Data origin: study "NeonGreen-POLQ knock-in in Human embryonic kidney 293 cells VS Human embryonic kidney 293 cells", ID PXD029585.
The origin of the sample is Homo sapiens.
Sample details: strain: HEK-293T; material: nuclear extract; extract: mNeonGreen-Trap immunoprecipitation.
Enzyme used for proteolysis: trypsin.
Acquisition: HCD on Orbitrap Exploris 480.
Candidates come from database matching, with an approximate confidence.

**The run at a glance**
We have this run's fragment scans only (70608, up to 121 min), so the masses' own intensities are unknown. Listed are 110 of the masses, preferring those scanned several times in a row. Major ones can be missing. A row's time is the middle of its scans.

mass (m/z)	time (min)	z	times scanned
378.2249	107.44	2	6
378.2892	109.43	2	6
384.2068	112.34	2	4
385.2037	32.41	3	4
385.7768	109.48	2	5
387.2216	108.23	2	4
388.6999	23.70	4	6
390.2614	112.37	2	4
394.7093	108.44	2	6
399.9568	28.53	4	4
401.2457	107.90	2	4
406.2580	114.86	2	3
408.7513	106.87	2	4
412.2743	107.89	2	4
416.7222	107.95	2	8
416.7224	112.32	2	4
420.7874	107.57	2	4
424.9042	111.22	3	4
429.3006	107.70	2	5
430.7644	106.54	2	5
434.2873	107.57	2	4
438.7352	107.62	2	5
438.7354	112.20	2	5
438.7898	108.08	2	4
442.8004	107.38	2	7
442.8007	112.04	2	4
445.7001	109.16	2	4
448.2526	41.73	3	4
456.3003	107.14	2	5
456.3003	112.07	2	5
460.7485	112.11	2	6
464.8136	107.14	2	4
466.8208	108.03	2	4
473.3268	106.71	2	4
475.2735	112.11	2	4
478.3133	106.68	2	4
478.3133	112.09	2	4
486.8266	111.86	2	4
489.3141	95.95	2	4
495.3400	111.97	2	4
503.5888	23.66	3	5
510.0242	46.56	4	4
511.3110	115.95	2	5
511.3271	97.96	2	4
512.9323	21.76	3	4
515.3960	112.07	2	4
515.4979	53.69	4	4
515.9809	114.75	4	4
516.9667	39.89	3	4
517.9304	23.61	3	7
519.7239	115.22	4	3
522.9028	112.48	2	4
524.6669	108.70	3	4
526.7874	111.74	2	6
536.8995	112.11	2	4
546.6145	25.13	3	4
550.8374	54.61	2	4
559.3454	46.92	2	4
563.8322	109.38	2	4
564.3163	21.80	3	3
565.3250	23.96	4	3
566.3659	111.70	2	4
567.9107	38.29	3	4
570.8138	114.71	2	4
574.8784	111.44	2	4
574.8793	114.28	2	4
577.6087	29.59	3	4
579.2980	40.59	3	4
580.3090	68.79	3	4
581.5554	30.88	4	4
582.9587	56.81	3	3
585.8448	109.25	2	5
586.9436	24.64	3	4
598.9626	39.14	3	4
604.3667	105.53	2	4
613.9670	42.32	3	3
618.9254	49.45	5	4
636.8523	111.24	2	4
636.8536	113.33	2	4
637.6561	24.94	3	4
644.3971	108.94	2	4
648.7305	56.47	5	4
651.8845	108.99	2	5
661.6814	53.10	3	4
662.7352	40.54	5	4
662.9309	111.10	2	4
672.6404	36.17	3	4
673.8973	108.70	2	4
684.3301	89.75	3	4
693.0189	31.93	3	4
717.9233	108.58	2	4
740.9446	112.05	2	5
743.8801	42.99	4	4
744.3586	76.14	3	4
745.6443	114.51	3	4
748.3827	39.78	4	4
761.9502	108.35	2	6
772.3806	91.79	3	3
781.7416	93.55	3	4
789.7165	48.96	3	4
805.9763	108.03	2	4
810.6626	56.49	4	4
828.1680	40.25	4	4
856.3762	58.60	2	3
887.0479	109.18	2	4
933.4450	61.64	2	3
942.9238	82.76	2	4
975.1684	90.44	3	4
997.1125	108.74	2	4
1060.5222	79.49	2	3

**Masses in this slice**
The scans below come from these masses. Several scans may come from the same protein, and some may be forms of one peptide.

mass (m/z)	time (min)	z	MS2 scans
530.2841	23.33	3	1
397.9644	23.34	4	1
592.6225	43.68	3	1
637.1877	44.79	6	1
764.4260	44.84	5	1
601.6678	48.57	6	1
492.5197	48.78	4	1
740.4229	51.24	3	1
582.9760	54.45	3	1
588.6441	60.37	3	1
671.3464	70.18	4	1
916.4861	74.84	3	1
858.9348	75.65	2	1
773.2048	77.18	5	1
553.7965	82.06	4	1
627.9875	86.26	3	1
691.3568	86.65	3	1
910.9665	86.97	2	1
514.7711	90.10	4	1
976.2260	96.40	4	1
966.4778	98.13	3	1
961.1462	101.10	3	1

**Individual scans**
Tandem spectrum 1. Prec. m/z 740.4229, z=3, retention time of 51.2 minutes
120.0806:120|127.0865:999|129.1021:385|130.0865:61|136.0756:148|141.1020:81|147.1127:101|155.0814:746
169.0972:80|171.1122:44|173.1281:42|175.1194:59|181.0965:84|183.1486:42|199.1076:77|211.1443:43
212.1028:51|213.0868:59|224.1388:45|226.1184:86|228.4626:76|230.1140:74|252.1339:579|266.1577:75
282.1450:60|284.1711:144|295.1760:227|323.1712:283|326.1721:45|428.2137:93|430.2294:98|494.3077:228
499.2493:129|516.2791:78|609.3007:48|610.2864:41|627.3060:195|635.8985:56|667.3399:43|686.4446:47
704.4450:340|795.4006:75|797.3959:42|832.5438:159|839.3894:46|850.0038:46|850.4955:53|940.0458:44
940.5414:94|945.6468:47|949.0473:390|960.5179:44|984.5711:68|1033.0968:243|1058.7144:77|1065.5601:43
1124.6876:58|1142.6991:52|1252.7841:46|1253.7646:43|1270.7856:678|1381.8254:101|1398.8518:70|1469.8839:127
Putative peptide: GPPAPTTQAQPDLIKPLPLHK
Confidence: secure
From: Integrator complex subunit 6 (INTS6, Q9UL03)
Peaks accounted for: a2 = 127.0865, b2 = 155.0814, y11 = 1270.7856, b3 = 252.1339, y17++ = 949.0473, y1-H2O = 129.1021, y6 = 704.4450, b4 = 323.1712, y19++ = 1033.0968, y4 = 494.3077, a4 = 295.1760, internal-PTTQAQ = 627.3060, y7 = 832.5438, y2 = 284.1711, internal-PTTQA = 499.2493, y13 = 1469.8839, y12-NH3 = 1381.8254, y1 = 147.1127, y17-NH3++ = 940.5414, internal-PTTQ = 428.2137, internal-QP = 226.1184, internal-PT-H2O = 181.0965, internal-PA-CO = 141.1020, internal-PA = 169.0972, internal-PT = 199.1076, y9 = 1058.7144, internal-TQ = 230.1140, y12 = 1398.8518, y18++ = 984.5711, y1-NH3 = 130.0865, internal-PD = 213.0868, y11++ = 635.8985, internal-TQ-H2O = 212.1028, y15++ = 850.0038, y11-H2O = 1252.7841, internal-PDL = 326.1721, a3 = 224.1388, internal-PT-CO = 171.1122, y17-H2O++ = 940.0458, internal-PL = 211.1443, y11-NH3 = 1253.7646, internal-PL-CO = 183.1486

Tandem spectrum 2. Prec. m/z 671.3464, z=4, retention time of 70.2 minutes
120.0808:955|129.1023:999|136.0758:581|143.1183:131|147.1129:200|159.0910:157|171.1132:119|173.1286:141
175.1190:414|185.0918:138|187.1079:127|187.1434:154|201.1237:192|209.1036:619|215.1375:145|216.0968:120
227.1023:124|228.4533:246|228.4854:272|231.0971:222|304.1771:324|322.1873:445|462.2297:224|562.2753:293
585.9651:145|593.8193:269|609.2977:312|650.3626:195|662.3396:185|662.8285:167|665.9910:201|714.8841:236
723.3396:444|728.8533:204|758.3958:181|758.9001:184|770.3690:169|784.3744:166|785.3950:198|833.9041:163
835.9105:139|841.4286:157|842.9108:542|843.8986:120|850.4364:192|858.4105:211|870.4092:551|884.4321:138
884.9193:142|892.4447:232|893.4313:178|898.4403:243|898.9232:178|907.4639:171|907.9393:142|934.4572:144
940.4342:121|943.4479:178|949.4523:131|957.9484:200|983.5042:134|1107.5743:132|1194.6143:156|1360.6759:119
Putative peptide: HAIPSAERGPGLLESPSIFNFTADR
Confidence: secure
From: La-related protein 4B (LARP4B, Q92615)
Peaks accounted for: immonium F = 120.0808, b2 = 209.1036, y7 = 870.4092, b3 = 322.1873, y6 = 723.3396, y1 = 175.1190, b3-H2O = 304.1771, y5 = 609.2977, b12++ = 593.8193, b14++ = 714.8841, y4 = 462.2297, b13++ = 650.3626, b17++ = 850.4364, b15++ iso1 = 758.9001, b15++ = 758.3958, b17-H2O++ = 841.4286, y8 = 983.5042

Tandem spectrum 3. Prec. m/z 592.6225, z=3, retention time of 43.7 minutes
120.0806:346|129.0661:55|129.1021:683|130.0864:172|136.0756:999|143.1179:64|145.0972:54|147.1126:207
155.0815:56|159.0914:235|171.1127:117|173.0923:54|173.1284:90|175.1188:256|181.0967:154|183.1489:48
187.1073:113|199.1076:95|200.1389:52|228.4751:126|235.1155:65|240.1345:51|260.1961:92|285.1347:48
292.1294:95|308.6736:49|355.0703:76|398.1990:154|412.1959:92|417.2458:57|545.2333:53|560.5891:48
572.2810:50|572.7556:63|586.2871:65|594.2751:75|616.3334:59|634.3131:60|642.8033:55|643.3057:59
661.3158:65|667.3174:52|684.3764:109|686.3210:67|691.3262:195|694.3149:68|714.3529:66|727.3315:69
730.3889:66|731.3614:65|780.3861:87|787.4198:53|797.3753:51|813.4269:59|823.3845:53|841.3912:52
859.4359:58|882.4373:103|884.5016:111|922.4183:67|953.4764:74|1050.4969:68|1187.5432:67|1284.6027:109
Putative peptide: AGWKENHATFMNELK
Confidence: secure
From: Integrator complex subunit 6 (INTS6, Q9UL03)
Peaks accounted for: y1-H2O = 129.1021, immonium F = 120.0806, immonium W = 159.0914, y1 = 147.1126, y1-NH3 = 130.0864, y7 = 882.4373, b7++ = 412.1959, y2 = 260.1961, y10-NH3++ = 594.2751, y8 = 953.4764, b12++ = 694.3149, b6 = 686.3210, y10-NH3 = 1187.5432, y12++ = 731.3614, b2 = 129.0661, b7 = 823.3845, y11++ = 667.3174, b5 = 572.2810

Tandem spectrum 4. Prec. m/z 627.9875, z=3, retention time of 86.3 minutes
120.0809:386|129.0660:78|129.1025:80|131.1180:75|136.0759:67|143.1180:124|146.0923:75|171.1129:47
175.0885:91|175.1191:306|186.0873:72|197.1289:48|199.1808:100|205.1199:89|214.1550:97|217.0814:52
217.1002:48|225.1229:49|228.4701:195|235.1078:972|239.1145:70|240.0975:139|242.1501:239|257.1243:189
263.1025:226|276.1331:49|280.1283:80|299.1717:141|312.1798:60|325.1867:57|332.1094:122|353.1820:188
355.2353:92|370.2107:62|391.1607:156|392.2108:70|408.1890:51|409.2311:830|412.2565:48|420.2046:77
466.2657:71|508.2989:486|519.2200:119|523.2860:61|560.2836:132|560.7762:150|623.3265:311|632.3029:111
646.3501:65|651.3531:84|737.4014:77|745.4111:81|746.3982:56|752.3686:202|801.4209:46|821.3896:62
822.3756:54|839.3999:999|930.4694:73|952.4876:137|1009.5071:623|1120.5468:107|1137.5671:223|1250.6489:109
Putative peptide: DFQQLLQGISEDVPHR
Confidence: secure
From: Integrator complex subunit 6 (INTS6, Q9UL03)
Peaks accounted for: y7 = 839.3999, a2 = 235.1078, y3 = 409.2311, y9 = 1009.5071, y4 = 508.2989, immonium F = 120.0809, y5 = 623.3265, y1 = 175.1191, internal-QL = 242.1501, b2 = 263.1025, y10 = 1137.5671, y6 = 752.3686, internal-QQ = 257.1243, b3 = 391.1607, y10-NH3++ = 560.7762, internal-LQG = 299.1717, y8 = 952.4876, y10-H2O++ = 560.2836, internal-GI-CO = 143.1180, internal-SED = 332.1094, b4 = 519.2200, b5 = 632.3029, y11 = 1250.6489, y10-NH3 = 1120.5468, internal-QL-CO = 214.1550, internal-QLL = 355.2353, y3++ = 205.1199, y13-H2O++ = 737.4014, y7++ = 420.2046, b8 = 930.4694, internal-QG = 186.0873, y7-H2O = 821.3896, internal-QQL = 370.2107, y2 = 312.1798, y13++ = 746.3982, y7-NH3 = 822.3756, internal-SE = 217.0814, internal-FQ = 276.1331, internal-LLQG = 412.2565, internal-VP = 197.1289, internal-GI = 171.1129, y14-H2O++ = 801.4209

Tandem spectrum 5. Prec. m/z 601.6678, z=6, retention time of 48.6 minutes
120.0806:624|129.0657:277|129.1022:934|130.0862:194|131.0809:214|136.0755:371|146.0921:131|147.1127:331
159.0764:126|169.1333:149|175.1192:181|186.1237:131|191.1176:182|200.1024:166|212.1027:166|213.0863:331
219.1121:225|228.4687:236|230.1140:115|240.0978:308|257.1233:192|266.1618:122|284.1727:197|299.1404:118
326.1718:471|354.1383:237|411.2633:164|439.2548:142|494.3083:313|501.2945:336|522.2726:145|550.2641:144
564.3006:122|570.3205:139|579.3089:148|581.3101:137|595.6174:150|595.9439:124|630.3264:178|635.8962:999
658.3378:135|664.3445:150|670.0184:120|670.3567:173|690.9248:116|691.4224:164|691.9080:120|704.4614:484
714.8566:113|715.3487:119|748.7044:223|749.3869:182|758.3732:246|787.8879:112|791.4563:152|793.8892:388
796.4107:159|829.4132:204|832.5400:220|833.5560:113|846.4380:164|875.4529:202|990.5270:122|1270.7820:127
Compared with scan 1, the neutral mass is about 1385.72 Da heavier. The peaks in common include that scan's y1, y2, y4, y7, y11 and y11++.
Putative peptide: QQNPVVNNHIGGKGPPAPTTQAQPDLIKPLPLHK
Confidence: uncertain
From: Integrator complex subunit 6 (INTS6, Q9UL03), if the peptide is right
Peaks accounted for: y11++ = 635.8962, y1-H2O = 129.1022, internal-PDL = 326.1718, y1 = 147.1127, y4 = 494.3083, b2-NH3 = 240.0978, b3-NH3 = 354.1383, y7 = 832.5400, y2 = 284.1727, y1-NH3 = 130.0862, b2 = 257.1233, b20+++ iso1 = 670.3567, b17-NH3++ = 846.4380, y12-NH3++ = 691.4224, b5-NH3 = 550.2641, internal-PDLI = 439.2548, y11 = 1270.7820, y2-H2O = 266.1618, b20+++ = 670.0184, y12-H2O++ = 690.9248

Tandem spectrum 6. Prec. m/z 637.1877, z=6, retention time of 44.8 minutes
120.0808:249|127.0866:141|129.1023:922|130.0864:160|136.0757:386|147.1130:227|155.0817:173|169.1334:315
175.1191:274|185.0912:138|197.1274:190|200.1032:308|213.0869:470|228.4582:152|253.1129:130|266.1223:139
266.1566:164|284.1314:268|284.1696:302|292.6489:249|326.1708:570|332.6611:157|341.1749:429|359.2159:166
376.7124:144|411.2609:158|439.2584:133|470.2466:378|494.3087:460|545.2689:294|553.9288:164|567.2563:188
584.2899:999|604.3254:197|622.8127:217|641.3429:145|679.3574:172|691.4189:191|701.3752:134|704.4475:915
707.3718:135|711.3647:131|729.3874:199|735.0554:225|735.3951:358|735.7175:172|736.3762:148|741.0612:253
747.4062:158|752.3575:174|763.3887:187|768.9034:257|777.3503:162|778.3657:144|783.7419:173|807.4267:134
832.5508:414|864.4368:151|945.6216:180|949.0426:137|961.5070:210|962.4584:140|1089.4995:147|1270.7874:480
Compared with scan 1, this peptide measures about 1598.84 Da heavier. Recurring here: scan 1's y1, y2, y4, y6, y7, y11 and y17++.
Putative peptide: GRQQNPVVNNHIGGKGPPAPTTQAQPDLIKPLPLHK
Confidence: secure
From: Integrator complex subunit 6 (INTS6, Q9UL03)
Peaks accounted for: b5 = 584.2899, y1-H2O = 129.1023, y6 = 704.4475, internal-PDL = 326.1708, y11 = 1270.7874, internal-PD = 213.0869, y4 = 494.3087, b6++ = 341.1749, y7 = 832.5508, b4 = 470.2466, internal-PV-CO = 169.1334, internal-QA = 200.1032, y2 = 284.1696, b5-NH3++ = 284.1314, b22+++ = 741.0612, b5++ = 292.6489, y1 = 147.1130, b11++ = 622.8127, b19++ = 961.5070, y12-NH3++ = 691.4189, internal-PV = 197.1274, b5-NH3 = 567.2563, b7-NH3 = 763.3887, y8 = 945.6216, b23+++ = 783.7419, internal-GP = 155.0817, b12++ = 679.3574, y1-NH3 = 130.0864, b6-NH3++ = 332.6611, b14++ = 736.3762, b19+++ = 641.3429, internal-GP-CO = 127.0866, internal-PD-CO = 185.0912, y17++ = 949.0426, b21+++ = 707.3718, b24+++ = 807.4267, internal-PDLI = 439.2584

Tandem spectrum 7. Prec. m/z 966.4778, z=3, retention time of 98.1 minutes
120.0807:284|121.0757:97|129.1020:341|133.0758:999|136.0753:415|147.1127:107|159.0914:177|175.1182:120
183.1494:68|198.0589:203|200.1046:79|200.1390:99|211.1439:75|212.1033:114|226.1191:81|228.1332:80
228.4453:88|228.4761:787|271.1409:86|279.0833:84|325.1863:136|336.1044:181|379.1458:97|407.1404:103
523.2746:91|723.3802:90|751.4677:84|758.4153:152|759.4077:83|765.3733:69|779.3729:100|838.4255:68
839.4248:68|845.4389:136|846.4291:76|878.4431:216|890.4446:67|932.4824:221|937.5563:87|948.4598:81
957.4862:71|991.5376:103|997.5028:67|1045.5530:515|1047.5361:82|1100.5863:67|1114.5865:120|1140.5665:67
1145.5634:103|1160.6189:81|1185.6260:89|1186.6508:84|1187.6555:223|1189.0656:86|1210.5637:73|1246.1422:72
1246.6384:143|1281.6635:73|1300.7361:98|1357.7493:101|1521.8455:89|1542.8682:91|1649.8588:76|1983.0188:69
Putative peptide: MM[Oxidation]GAPNLIADSMEYGLSYSVISYLKK
Confidence: uncertain
Lower-ranked matches: M[Oxidation]MGAPNLIADSMEYGLSYSVISYLKK, outside chance
From: Integrator complex subunit 6 (INTS6, Q9UL03)
Peaks accounted for (first sequence): immonium Y = 136.0753, y1-H2O = 129.1020, y10 = 1187.6555, b3 = 336.1044, y22++ iso1 = 1246.6384, y1 = 147.1127, b4 = 407.1404, y12 = 1357.7493, y11 = 1300.7361, a4 = 379.1458, y8 = 937.5563, b2 = 279.0833, y6 = 751.4677, y14 = 1649.8588, y23++ = 1281.6635, y22++ = 1246.1422

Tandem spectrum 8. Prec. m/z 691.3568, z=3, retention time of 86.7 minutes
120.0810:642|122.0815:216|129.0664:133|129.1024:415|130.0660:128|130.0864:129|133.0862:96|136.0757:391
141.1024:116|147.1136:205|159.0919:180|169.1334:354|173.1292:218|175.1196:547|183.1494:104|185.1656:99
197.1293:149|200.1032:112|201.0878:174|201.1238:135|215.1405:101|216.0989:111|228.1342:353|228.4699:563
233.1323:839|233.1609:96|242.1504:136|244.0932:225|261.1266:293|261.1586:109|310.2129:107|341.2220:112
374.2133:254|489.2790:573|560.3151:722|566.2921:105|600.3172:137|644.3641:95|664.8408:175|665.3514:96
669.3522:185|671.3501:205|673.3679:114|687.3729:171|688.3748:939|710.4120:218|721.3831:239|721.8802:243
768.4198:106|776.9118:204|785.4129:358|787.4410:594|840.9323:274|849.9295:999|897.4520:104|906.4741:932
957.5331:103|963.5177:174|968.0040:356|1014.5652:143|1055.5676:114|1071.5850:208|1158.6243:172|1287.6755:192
Putative peptide: M[Oxidation]LIEQLENFLDEIHRR
Confidence: secure
From: Integrator complex subunit 6 (INTS6, Q9UL03)
Peaks accounted for: y13++ = 849.9295, y14++ = 906.4741, a2 = 233.1323, immonium F = 120.0810, y1 = 175.1196, y12++ = 785.4129, b2 = 261.1266, y13-H2O++ = 840.9323, b3 = 374.2133, y11++ iso1 = 721.8802, y11++ = 721.3831, y5 = 710.4120, y12-NH3++ = 776.9118, y10++ = 664.8408, b2-CH4SO = 197.1293, y9++ = 600.3172, b3-CH4SO = 310.2129

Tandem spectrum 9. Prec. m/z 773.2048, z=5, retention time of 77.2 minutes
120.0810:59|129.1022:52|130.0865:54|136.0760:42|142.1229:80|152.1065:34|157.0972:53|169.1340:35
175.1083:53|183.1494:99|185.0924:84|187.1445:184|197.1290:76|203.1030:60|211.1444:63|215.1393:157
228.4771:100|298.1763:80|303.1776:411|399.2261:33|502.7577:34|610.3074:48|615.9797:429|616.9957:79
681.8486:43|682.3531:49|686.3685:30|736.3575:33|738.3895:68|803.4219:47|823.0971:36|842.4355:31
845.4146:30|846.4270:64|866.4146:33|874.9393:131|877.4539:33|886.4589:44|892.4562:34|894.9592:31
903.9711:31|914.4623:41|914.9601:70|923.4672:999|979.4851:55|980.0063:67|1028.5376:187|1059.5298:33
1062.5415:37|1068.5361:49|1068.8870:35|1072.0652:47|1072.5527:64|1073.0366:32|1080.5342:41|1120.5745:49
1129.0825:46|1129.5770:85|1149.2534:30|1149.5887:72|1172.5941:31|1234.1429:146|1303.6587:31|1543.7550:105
Putative peptide: LTTTSGVQDELHLPLNSPLPGSELTKEPFRWDQR
Confidence: probable
From: Integrator complex subunit 6 (INTS6, Q9UL03)
Peaks accounted for: y15++ = 923.4672, y15+++ = 615.9797, y2 = 303.1776, y17++ = 1028.5376, a2 = 187.1445, b2 = 215.1393, y21++ = 1234.1429, y14++ = 874.9393, internal-LP-CO = 183.1494, b22++ = 1129.5770, internal-SP = 185.0924, b3-H2O = 298.1763, b2-H2O = 197.1290, y30+++ iso1 = 1149.5887, y15-NH3++ = 914.9601, y11++ = 738.3895, y16++ = 980.0063, y13++ = 846.4270, internal-LP = 211.1444, internal-TT = 203.1030, immonium F = 120.0810, internal-GV = 157.0972, internal-TT-CO = 175.1083, internal-GV-CO = 129.1022, y10++ iso1 = 682.3531, b22-H2O++ = 1120.5745, b15++ = 803.4219, y19++ = 1129.0825, y10++ = 681.8486, y15-H2O++ = 914.4623, y21+++ = 823.0971, y7++ = 502.7577, b4-H2O = 399.2261, b17-H2O++ = 894.9592, b17++ = 903.9711, y30+++ = 1149.2534

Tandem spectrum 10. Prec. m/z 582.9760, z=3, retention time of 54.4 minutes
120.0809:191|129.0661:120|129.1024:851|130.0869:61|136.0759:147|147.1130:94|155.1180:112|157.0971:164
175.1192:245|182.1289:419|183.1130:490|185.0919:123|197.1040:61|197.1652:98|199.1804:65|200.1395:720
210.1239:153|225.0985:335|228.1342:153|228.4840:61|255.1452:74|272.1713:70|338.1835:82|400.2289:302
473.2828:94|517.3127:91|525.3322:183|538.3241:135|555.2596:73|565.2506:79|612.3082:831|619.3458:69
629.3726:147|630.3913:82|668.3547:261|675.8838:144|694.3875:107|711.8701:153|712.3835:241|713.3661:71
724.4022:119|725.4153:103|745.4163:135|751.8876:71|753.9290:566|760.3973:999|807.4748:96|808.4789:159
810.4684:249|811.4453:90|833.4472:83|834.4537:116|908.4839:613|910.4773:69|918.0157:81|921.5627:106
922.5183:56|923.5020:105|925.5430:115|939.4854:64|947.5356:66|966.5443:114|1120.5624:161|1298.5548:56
Putative peptide: QVPSPLRELDPDQPR
Confidence: secure
From: Integrator complex subunit 6 (INTS6, Q9UL03)
Peaks accounted for: y13++ = 760.3973, y5 = 612.3082, a2 = 200.1395, y3 = 400.2289, y11++ = 668.3547, y1 = 175.1192, b2 = 228.1342, y12++ = 711.8701, b2-H2O = 210.1239, internal-PLRELD = 724.4022, y2-NH3 = 255.1452, y13-NH3++ = 751.8876, y2 = 272.1713

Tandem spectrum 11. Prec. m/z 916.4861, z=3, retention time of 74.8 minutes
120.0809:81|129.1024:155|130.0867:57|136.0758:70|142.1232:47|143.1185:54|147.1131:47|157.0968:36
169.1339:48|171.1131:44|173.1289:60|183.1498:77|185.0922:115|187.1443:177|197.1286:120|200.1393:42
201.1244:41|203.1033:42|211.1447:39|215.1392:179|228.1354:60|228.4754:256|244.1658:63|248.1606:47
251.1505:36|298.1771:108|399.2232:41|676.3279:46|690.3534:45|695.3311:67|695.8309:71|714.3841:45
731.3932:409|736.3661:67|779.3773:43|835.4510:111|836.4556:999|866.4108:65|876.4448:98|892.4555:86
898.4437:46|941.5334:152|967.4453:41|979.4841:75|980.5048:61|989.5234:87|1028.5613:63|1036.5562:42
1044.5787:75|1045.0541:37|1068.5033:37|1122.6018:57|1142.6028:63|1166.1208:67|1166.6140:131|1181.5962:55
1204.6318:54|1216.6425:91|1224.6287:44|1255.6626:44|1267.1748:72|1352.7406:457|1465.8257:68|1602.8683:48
Putative peptide: LTTTSGVQDELHLPLNSPLPGSELTK
Confidence: secure
From: Integrator complex subunit 6 (INTS6, Q9UL03)
Peaks accounted for: y13 = 1352.7406, y7 = 731.3932, b2 = 215.1392, a2 = 187.1443, y1-H2O = 129.1024, y9 = 941.5334, y22++ iso1 = 1166.6140, b2-H2O = 197.1286, b3-H2O = 298.1771, y23++ = 1216.6425, y24++ = 1267.1748, y14 = 1465.8257, y22++ = 1166.1208, y11 = 1142.6028, y10 = 1028.5613, y21++ = 1122.6018, y1-NH3 = 130.0867, y15 = 1602.8683, y1 = 147.1131, y2 = 248.1606, b4-H2O = 399.2232

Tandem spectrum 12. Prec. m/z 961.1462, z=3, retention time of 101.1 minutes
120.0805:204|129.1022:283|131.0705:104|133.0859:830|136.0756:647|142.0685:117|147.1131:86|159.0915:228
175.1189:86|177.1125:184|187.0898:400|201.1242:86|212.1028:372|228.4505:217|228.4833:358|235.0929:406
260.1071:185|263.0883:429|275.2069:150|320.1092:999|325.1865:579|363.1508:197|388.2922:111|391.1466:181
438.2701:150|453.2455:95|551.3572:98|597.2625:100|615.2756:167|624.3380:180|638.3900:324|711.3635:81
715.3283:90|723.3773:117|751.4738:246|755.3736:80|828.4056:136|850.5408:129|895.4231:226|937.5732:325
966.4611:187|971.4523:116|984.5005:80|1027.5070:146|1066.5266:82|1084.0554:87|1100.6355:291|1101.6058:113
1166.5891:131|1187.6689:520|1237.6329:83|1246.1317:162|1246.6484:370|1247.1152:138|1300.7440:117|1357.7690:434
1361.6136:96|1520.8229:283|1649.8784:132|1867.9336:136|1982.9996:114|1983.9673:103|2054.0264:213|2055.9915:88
Putative peptide: MMGAPNLIADSMEYGLSYSVISYLKK
Confidence: secure
From: Integrator complex subunit 6 (INTS6, Q9UL03)
Peaks accounted for: b3 = 320.1092, immonium Y = 136.0756, internal-PNL = 325.1865, y10 = 1187.6689, y12 = 1357.7690, b2 = 263.0883, a2 = 235.0929, internal-PN = 212.1028, y8 = 937.5732, y5 = 638.3900, y9 = 1100.6355, y1-H2O = 129.1022, y13 = 1520.8229, y6 = 751.4738, y18 = 2054.0264, a4 = 363.1508, internal-MGA = 260.1071, b4 = 391.1466, internal-PNLIAD = 624.3380, y22++ = 1246.1317, internal-PNLI = 438.2701, y2 = 275.2069, y18++ = 1027.5070, y16 = 1867.9336, b8 = 828.4056, y14 = 1649.8784, y7 = 850.5408, y11 = 1300.7440, y17 = 1982.9996, y3 = 388.2922, y4 = 551.3572, b13 = 1361.6136, b7 = 715.3283, y19++ = 1084.0554, internal-LS = 201.1242, y1 = 147.1131, y22-NH3++ = 1237.6329

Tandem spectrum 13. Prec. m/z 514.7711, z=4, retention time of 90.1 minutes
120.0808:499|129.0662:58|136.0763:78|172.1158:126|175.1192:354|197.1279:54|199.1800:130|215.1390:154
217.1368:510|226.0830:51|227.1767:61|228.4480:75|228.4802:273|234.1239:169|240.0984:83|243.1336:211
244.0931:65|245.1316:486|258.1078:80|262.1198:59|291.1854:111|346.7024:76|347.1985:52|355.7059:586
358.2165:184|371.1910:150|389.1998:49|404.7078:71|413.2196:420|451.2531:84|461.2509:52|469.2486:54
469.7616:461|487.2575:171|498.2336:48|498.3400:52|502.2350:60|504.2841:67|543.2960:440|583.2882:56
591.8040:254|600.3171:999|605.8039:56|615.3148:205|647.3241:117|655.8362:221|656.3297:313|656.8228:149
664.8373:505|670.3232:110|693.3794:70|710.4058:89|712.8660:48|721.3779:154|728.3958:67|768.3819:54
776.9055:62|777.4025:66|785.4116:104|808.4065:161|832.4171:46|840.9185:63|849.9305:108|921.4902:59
Relative to scan 8, this peptide measures about 15.99 Da lighter. The peaks in common include scan 8's y1, y5, y9++, y10++, y11++, y12++ and y13++. Moved by the same mass: scan 8's b2 to 245.1316, b3 to 358.2165.
Putative peptide: MLIEQLENFLDEIHRR
Confidence: secure
From: Integrator complex subunit 6 (INTS6, Q9UL03)
Peaks accounted for: y9++ = 600.3171, y5++ = 355.7059, a2 = 217.1368, y10++ = 664.8373, immonium F = 120.0808, b2 = 245.1316, y7++ = 469.7616, y8++ = 543.2960, y6++ = 413.2196, y1 = 175.1192, y10-NH3++ = 656.3297, y9-NH3++ = 591.8040, y10-H2O++ = 655.8362, internal-IE = 243.1336, b5 = 615.3148, b3 = 358.2165, b4 = 487.2575, internal-NF-CO = 234.1239, y6-NH3 = 808.4065, y11++ = 721.3779, internal-IE-CO = 215.1390, internal-IEQ = 371.1910, internal-LI-CO = 199.1800, y4++ = 291.1854, y13++ = 849.9305, y12++ = 785.4116, y5 = 710.4058, y3-NH3 = 451.2531, internal-EQ-H2O = 240.0984, internal-EQ = 258.1078, y5-H2O++ = 346.7024, y6-NH3++ = 404.7078, y5-NH3 = 693.3794, b6 = 728.3958, internal-EN = 244.0931, y13-H2O++ = 840.9185, internal-LI = 227.1767, y7-NH3 = 921.4902, internal-NF = 262.1198, b4-H2O = 469.2486, y7-NH3++ = 461.2509, internal-EN-H2O = 226.0830, y11-NH3++ = 712.8660

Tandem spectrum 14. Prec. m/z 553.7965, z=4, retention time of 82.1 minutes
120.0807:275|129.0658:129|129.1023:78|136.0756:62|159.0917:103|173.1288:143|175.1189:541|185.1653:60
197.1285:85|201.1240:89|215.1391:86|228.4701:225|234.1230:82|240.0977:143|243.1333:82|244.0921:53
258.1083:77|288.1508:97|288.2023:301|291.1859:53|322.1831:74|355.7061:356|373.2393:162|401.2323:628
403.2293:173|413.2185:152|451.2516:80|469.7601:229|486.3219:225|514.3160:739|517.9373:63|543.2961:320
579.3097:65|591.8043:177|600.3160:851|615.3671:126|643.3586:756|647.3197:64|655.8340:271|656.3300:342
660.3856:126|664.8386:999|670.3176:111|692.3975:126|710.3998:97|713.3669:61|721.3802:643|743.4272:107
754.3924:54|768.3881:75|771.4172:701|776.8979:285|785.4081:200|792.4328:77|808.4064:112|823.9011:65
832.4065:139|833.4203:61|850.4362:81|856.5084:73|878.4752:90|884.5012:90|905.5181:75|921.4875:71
Against scan 13, the neutral mass is about 156.10 Da heavier. Shared peaks include that scan's y5++, y6++, y7++, y8++, y9++, y10++, y11++ and y12++. Shifted by that mass: scan 13's b2 to 401.2323 (b3 here), b3 to 514.3160 (b4 here), b4 to 643.3586 (b5 here), b5 to 771.4172 (b6 here), b6 to 884.5012 (b7 here).
Putative peptide: RMLIEQLENFLDEIHRR
Confidence: secure
From: Integrator complex subunit 6 (INTS6, Q9UL03)
Peaks accounted for: y10++ = 664.8386, y9++ = 600.3160, b5 = 643.3586, b4 = 514.3160, b6 = 771.4172, y11++ = 721.3802, b3 = 401.2323, y1 = 175.1189, y5++ = 355.7061, y10-NH3++ = 656.3300, y8++ = 543.2961, y12-NH3++ = 776.8979, immonium F = 120.0807, y10-H2O++ = 655.8340, y7++ = 469.7601, a4 = 486.3219, y12++ = 785.4081, y9-NH3++ = 591.8043, a3 = 373.2393, y6++ = 413.2185, internal-EQ-H2O = 240.0977, a5 = 615.3671, y5-H2O = 692.3975, y6-NH3 = 808.4064, a6 = 743.4272, b2 = 288.1508, y5 = 710.3998, b7 = 884.5012, internal-IE-CO = 215.1391, internal-IE = 243.1333, y3-NH3 = 451.2516, internal-EQ = 258.1083, b5++ = 322.1831, a7 = 856.5084, y7-NH3 = 921.4875, b6-NH3 = 754.3924, internal-EN = 244.0921, y4++ = 291.1859

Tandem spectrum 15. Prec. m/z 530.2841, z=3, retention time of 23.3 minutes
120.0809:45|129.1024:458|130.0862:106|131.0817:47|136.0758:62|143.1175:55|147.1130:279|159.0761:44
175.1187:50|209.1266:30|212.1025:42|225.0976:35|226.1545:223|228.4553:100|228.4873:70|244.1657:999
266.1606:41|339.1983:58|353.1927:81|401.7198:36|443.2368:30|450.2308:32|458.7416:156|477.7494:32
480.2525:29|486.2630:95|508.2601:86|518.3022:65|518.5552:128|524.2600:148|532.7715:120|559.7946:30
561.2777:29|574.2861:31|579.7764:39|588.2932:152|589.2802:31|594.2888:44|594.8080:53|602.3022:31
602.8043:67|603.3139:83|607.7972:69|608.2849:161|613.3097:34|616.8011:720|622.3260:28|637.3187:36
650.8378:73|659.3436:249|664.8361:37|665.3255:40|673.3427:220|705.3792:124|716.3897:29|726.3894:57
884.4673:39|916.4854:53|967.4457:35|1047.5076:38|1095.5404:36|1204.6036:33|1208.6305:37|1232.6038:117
Putative peptide: HKRPGEPNMQGIPK
Confidence: secure
From: Integrator complex subunit 6 (INTS6, Q9UL03)
Peaks accounted for: y2 = 244.1657, b11++ = 616.8011, y1-H2O = 129.1024, y1 = 147.1130, y2-H2O = 226.1545, b12++ = 673.3427, b11-NH3++ = 608.2849, b8++ = 458.7416, b10++ = 588.2932, b9++ = 524.2600, b6 = 705.3792, b11 = 1232.6038, y1-NH3 = 130.0862, b6++ = 353.1927, b11-H2O++ = 607.7972, y13++ = 726.3894, b8 = 916.4854, internal-PN = 212.1025, b2 = 266.1606, y8 = 884.4673, b10-NH3++ = 579.7764, b9 = 1047.5076, b12-NH3++ = 664.8361, b7++ = 401.7198, a11 = 1204.6036, b8-NH3++ = 450.2308

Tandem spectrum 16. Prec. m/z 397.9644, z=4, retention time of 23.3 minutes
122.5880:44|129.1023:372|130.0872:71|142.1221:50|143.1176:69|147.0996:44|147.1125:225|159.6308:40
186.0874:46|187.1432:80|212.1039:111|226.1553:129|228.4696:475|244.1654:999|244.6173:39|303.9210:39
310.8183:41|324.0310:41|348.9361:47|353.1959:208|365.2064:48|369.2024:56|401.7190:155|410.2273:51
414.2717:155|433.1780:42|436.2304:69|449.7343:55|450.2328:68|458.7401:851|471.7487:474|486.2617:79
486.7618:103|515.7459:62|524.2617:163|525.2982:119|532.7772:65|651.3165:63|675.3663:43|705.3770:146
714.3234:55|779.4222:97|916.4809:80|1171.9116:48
The same neutral mass as scan 15, at another charge and at about the same time. The peaks in common include that scan's b6, b6++, b7++, b8, b8++, b9++, y1 and y2.
Putative peptide: HKRPGEPNMQGIPK
Confidence: secure
From: Integrator complex subunit 6 (INTS6, Q9UL03)
Peaks accounted for: y2 = 244.1654, b8++ = 458.7401, y1-H2O = 129.1023, y1 = 147.1125, b6++ = 353.1959, b9++ = 524.2617, y4 = 414.2717, b7++ = 401.7190, b6 = 705.3770, y2-H2O = 226.1553, y5-NH3 = 525.2982, internal-PN = 212.1039, b8 = 916.4809, y1-NH3 = 130.0872, b8-NH3++ = 450.2328, b9-NH3++ = 515.7459, b8-H2O++ = 449.7343, internal-QG = 186.0874, y2++ = 122.5880

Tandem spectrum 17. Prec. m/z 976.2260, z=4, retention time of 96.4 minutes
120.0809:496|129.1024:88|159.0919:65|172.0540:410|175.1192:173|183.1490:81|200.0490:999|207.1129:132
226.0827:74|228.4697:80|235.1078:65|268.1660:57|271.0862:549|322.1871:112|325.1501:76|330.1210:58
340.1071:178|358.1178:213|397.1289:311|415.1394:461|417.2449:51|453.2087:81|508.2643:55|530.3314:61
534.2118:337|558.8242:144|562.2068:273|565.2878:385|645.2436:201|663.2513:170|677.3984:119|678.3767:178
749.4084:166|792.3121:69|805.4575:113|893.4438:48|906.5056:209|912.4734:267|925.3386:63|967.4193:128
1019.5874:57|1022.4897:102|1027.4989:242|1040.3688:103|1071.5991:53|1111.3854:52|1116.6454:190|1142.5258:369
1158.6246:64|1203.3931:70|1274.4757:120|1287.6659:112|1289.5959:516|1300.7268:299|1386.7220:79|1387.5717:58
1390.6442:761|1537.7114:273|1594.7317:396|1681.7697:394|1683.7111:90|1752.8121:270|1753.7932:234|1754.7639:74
Putative peptide: unknown

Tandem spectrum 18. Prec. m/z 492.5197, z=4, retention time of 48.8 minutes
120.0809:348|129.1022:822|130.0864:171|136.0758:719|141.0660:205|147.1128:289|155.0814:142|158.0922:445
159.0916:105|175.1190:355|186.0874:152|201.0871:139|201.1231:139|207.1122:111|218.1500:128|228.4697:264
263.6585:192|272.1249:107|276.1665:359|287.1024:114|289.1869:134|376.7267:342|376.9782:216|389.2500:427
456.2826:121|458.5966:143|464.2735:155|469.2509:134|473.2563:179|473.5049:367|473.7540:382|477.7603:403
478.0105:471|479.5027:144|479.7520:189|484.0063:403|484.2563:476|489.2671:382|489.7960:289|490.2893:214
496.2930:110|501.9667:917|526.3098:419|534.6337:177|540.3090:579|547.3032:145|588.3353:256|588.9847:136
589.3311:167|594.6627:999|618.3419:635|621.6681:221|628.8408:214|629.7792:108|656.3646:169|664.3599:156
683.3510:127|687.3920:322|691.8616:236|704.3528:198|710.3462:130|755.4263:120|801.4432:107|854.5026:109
Putative peptide: NAYDIPRRNLLDHLTR
Confidence: secure
From: Integrator complex subunit 6 (INTS6, Q9UL03)
Peaks accounted for: y14+++ = 594.6627, y12+++ = 501.9667, immonium Y = 136.0758, y15+++ = 618.3419, y13+++ = 540.3090, a2 = 158.0922, y3 = 389.2500, y4 = 526.3098, y2 = 276.1665, y1 = 175.1190, y11-NH3++ = 687.3920, y4++ = 263.6585, y11+++ = 464.2735, b2 = 186.0874, y13-NH3++ = 801.4432
Probably co-isolated: KEVVAEVVKAPQVVAEAAK (4+), giving y1 = 147.1128, y2 = 218.1500, y3 = 289.1869, b4 = 456.2826, y5 = 489.2671, y6 = 588.3353, b6 = 656.3646, b7 = 755.4263, b8 = 854.5026

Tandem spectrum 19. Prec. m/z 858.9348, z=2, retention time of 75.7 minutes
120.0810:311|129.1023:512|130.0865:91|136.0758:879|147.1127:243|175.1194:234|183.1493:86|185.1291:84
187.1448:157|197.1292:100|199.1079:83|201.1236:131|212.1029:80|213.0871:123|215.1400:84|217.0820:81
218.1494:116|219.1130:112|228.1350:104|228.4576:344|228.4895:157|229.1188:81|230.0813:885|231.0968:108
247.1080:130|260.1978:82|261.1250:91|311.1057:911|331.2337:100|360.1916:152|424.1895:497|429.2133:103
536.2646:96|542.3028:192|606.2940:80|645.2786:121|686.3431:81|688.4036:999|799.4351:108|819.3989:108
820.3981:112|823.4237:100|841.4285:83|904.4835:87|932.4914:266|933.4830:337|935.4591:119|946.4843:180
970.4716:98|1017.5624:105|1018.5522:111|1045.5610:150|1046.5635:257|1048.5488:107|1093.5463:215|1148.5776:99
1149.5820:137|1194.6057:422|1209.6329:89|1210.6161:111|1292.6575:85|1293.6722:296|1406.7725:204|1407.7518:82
Putative peptide: YM[Oxidation]LVTFEEPPYAIK
Confidence: secure
From: Integrator complex subunit 6 (INTS6, Q9UL03)
Peaks accounted for: y6 = 688.4036, b2 = 311.1057, immonium Y = 136.0758, y1-H2O = 129.1023, b3 = 424.1895, y10 = 1194.6057, immonium F = 120.0810, y11 = 1293.6722, y1 = 147.1127, y9 = 1093.5463, y8 = 946.4843, b3-CH4SO = 360.1916, internal-VT = 201.1236, b2-CH4SO = 247.1080, y7-H2O = 799.4351, internal-PPYA = 429.2133, y3 = 331.2337, internal-M[Oxidation]L = 261.1250, y1-NH3 = 130.0865, internal-AI = 185.1291, y2 = 260.1978, b5-H2O = 606.2940

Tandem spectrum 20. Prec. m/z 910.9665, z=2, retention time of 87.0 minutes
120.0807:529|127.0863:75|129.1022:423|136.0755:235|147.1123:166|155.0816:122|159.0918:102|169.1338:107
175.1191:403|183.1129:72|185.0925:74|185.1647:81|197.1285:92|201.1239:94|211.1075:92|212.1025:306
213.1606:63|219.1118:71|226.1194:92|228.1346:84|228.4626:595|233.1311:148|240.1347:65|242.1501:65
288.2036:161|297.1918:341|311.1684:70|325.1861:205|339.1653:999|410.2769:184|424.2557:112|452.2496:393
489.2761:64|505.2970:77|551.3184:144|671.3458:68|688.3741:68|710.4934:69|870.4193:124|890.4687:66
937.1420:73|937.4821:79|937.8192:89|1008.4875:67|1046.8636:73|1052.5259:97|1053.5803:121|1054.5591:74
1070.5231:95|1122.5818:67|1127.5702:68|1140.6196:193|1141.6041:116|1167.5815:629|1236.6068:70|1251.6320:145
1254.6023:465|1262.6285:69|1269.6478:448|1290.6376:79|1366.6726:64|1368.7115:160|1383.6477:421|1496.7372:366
Putative peptide: GPGLLESPSIFNFTADR
Confidence: secure
From: La-related protein 4B (LARP4B, Q92615)
Peaks accounted for: y10 = 1167.5815, immonium F = 120.0807, y11 = 1254.6023, y12 = 1383.6477, y1 = 175.1191, y13 = 1496.7372, a4 = 297.1918, b3 = 212.1025, b4 = 325.1861, y7 = 870.4193, b2 = 155.0816, y9-H2O = 1052.5259, y9 = 1070.5231, a2 = 127.0863, y11-H2O = 1236.6068

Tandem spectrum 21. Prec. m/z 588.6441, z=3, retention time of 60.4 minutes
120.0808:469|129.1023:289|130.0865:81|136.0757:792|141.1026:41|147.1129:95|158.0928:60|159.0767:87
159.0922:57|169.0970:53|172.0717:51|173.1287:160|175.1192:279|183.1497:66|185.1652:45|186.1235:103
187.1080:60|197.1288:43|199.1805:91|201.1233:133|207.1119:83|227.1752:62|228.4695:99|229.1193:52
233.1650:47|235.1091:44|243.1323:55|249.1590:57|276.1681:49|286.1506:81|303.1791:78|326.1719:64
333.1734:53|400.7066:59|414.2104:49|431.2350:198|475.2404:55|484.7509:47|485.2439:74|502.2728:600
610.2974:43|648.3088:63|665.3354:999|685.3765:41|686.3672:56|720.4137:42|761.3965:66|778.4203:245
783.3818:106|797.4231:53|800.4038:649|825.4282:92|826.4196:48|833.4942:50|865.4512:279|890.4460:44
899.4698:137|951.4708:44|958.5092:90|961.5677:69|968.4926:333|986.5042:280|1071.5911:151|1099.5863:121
Putative peptide: NGFRPLDVSLYAQQR
Confidence: secure
From: La-related protein 4B (LARP4B, Q92615)
Peaks accounted for: y5 = 665.3354, immonium Y = 136.0757, b7 = 800.4038, y4 = 502.2728, immonium F = 120.0808, b9-H2O = 968.4926, b9 = 986.5042, y1 = 175.1192, y7 = 865.4512, y6 = 778.4203, y3 = 431.2350, internal-SL-CO = 173.1287, a10 = 1071.5911, b8 = 899.4698, internal-SL = 201.1233, b10 = 1099.5863, b7-NH3 = 783.3818, a9 = 958.5092, internal-YA-CO = 207.1119, y2-NH3 = 286.1506, y2 = 303.1791, y4-NH3 = 485.2439, y6-NH3 = 761.3965, internal-PLD = 326.1719, y5-NH3 = 648.3088, y1-NH3 = 158.0928, internal-VS = 187.1080, b7++ = 400.7066, b4 = 475.2404, internal-VS-H2O = 169.0970, y5++ = 333.1734, b4-H2O++ = 229.1193, b2 = 172.0717, y3-NH3 = 414.2104, b9-H2O++ = 484.7509, internal-YA = 235.1091, b6 = 685.3765

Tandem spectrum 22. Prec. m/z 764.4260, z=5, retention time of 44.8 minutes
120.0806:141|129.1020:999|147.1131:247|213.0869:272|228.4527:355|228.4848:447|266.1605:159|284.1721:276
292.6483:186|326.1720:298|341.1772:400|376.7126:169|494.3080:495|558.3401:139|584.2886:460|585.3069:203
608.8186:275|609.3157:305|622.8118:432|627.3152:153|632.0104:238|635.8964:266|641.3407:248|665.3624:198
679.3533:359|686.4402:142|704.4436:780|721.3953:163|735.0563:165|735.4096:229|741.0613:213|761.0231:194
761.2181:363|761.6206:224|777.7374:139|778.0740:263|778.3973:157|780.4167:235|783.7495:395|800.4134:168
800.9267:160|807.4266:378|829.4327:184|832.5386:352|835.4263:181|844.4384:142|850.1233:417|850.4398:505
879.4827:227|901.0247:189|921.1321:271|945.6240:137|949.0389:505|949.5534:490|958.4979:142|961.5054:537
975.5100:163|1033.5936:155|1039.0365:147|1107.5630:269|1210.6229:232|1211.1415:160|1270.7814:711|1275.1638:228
The same neutral mass as scan 6, in a different charge state and at about the same time. Recurring here: scan 6's y1, y2, y4, y6, y7, y8, y11 and y17++.
Putative peptide: GRQQNPVVNNHIGGKGPPAPTTQAQPDLIKPLPLHK
Confidence: secure
From: Integrator complex subunit 6 (INTS6, Q9UL03)
Peaks accounted for: y1-H2O = 129.1020, y6 = 704.4436, y11 = 1270.7814, b19++ = 961.5054, y17++ = 949.0389, y4 = 494.3080, b5 = 584.2886, b11++ = 622.8118, b25+++ = 850.1233, b6++ = 341.1772, b23+++ = 783.7495, b24+++ = 807.4266, p-NH3^5 iso1 = 761.2181, b12++ = 679.3533, y7 = 832.5386, internal-PDL = 326.1720, y2 = 284.1721, internal-PD = 213.0869, b10 = 1107.5630, y11++ = 635.8964, b19+++ = 641.3407, y1 = 147.1131, b7 = 780.4167, b24++ = 1210.6229, b8 = 879.4827, b22+++ = 741.0613, b17+++ = 585.3069, p-NH3^5 = 761.0231, b5++ = 292.6483, b15++ = 800.4134, b9-H2O = 975.5100, y2-H2O = 266.1605, b28+++ = 958.4979, internal-PLPLH = 558.3401, y8 = 945.6240

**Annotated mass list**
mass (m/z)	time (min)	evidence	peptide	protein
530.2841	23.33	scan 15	HKRPGEPNMQGIPK	INTS6
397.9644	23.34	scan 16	HKRPGEPNMQGIPK	INTS6
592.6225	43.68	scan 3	AGWKENHATFMNELK	INTS6
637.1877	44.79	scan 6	GRQQNPVVNNHIGGKGPPAPTTQAQPDLIKPLPLHK	INTS6
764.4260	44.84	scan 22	GRQQNPVVNNHIGGKGPPAPTTQAQPDLIKPLPLHK	INTS6
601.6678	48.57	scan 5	QQNPVVNNHIGGKGPPAPTTQAQPDLIKPLPLHK (uncertain)	INTS6, if the peptide is right
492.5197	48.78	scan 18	NAYDIPRRNLLDHLTR	INTS6
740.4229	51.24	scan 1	GPPAPTTQAQPDLIKPLPLHK	INTS6
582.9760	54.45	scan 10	QVPSPLRELDPDQPR	INTS6
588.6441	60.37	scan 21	NGFRPLDVSLYAQQR	LARP4B
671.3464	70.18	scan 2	HAIPSAERGPGLLESPSIFNFTADR	LARP4B
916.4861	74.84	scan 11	LTTTSGVQDELHLPLNSPLPGSELTK	INTS6
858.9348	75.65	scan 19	YM[Oxidation]LVTFEEPPYAIK	INTS6
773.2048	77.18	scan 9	LTTTSGVQDELHLPLNSPLPGSELTKEPFRWDQR	INTS6
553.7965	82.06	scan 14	RMLIEQLENFLDEIHRR	INTS6
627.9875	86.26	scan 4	DFQQLLQGISEDVPHR	INTS6
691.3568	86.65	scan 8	M[Oxidation]LIEQLENFLDEIHRR	INTS6
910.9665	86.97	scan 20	GPGLLESPSIFNFTADR	LARP4B
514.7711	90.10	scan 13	MLIEQLENFLDEIHRR	INTS6
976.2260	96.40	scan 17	unlabelled	-
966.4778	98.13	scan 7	MM[Oxidation]GAPNLIADSMEYGLSYSVISYLKK (site uncertain)	INTS6
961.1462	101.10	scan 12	MMGAPNLIADSMEYGLSYSVISYLKK	INTS6

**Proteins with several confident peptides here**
- Scans 1, 3, 4, 6, 7, 8, 9, 10, 11, 12, 13, 14, 15, 16, 18, 19 and 22: 13 peptides of Integrator complex subunit 6 (INTS6, Q9UL03). These scans cover residues 50-78, 134-167, 433-458, 500-515, 543-558, 596-610, 642-655, 666-701 and 861-877 of its 887 residues. Scan 5 may belong here too.
- Scans 2, 20 and 21: 3 peptides of La-related protein 4B (LARP4B, Q92615). These scans cover residues 322-336 and 420-444 of its 738 residues.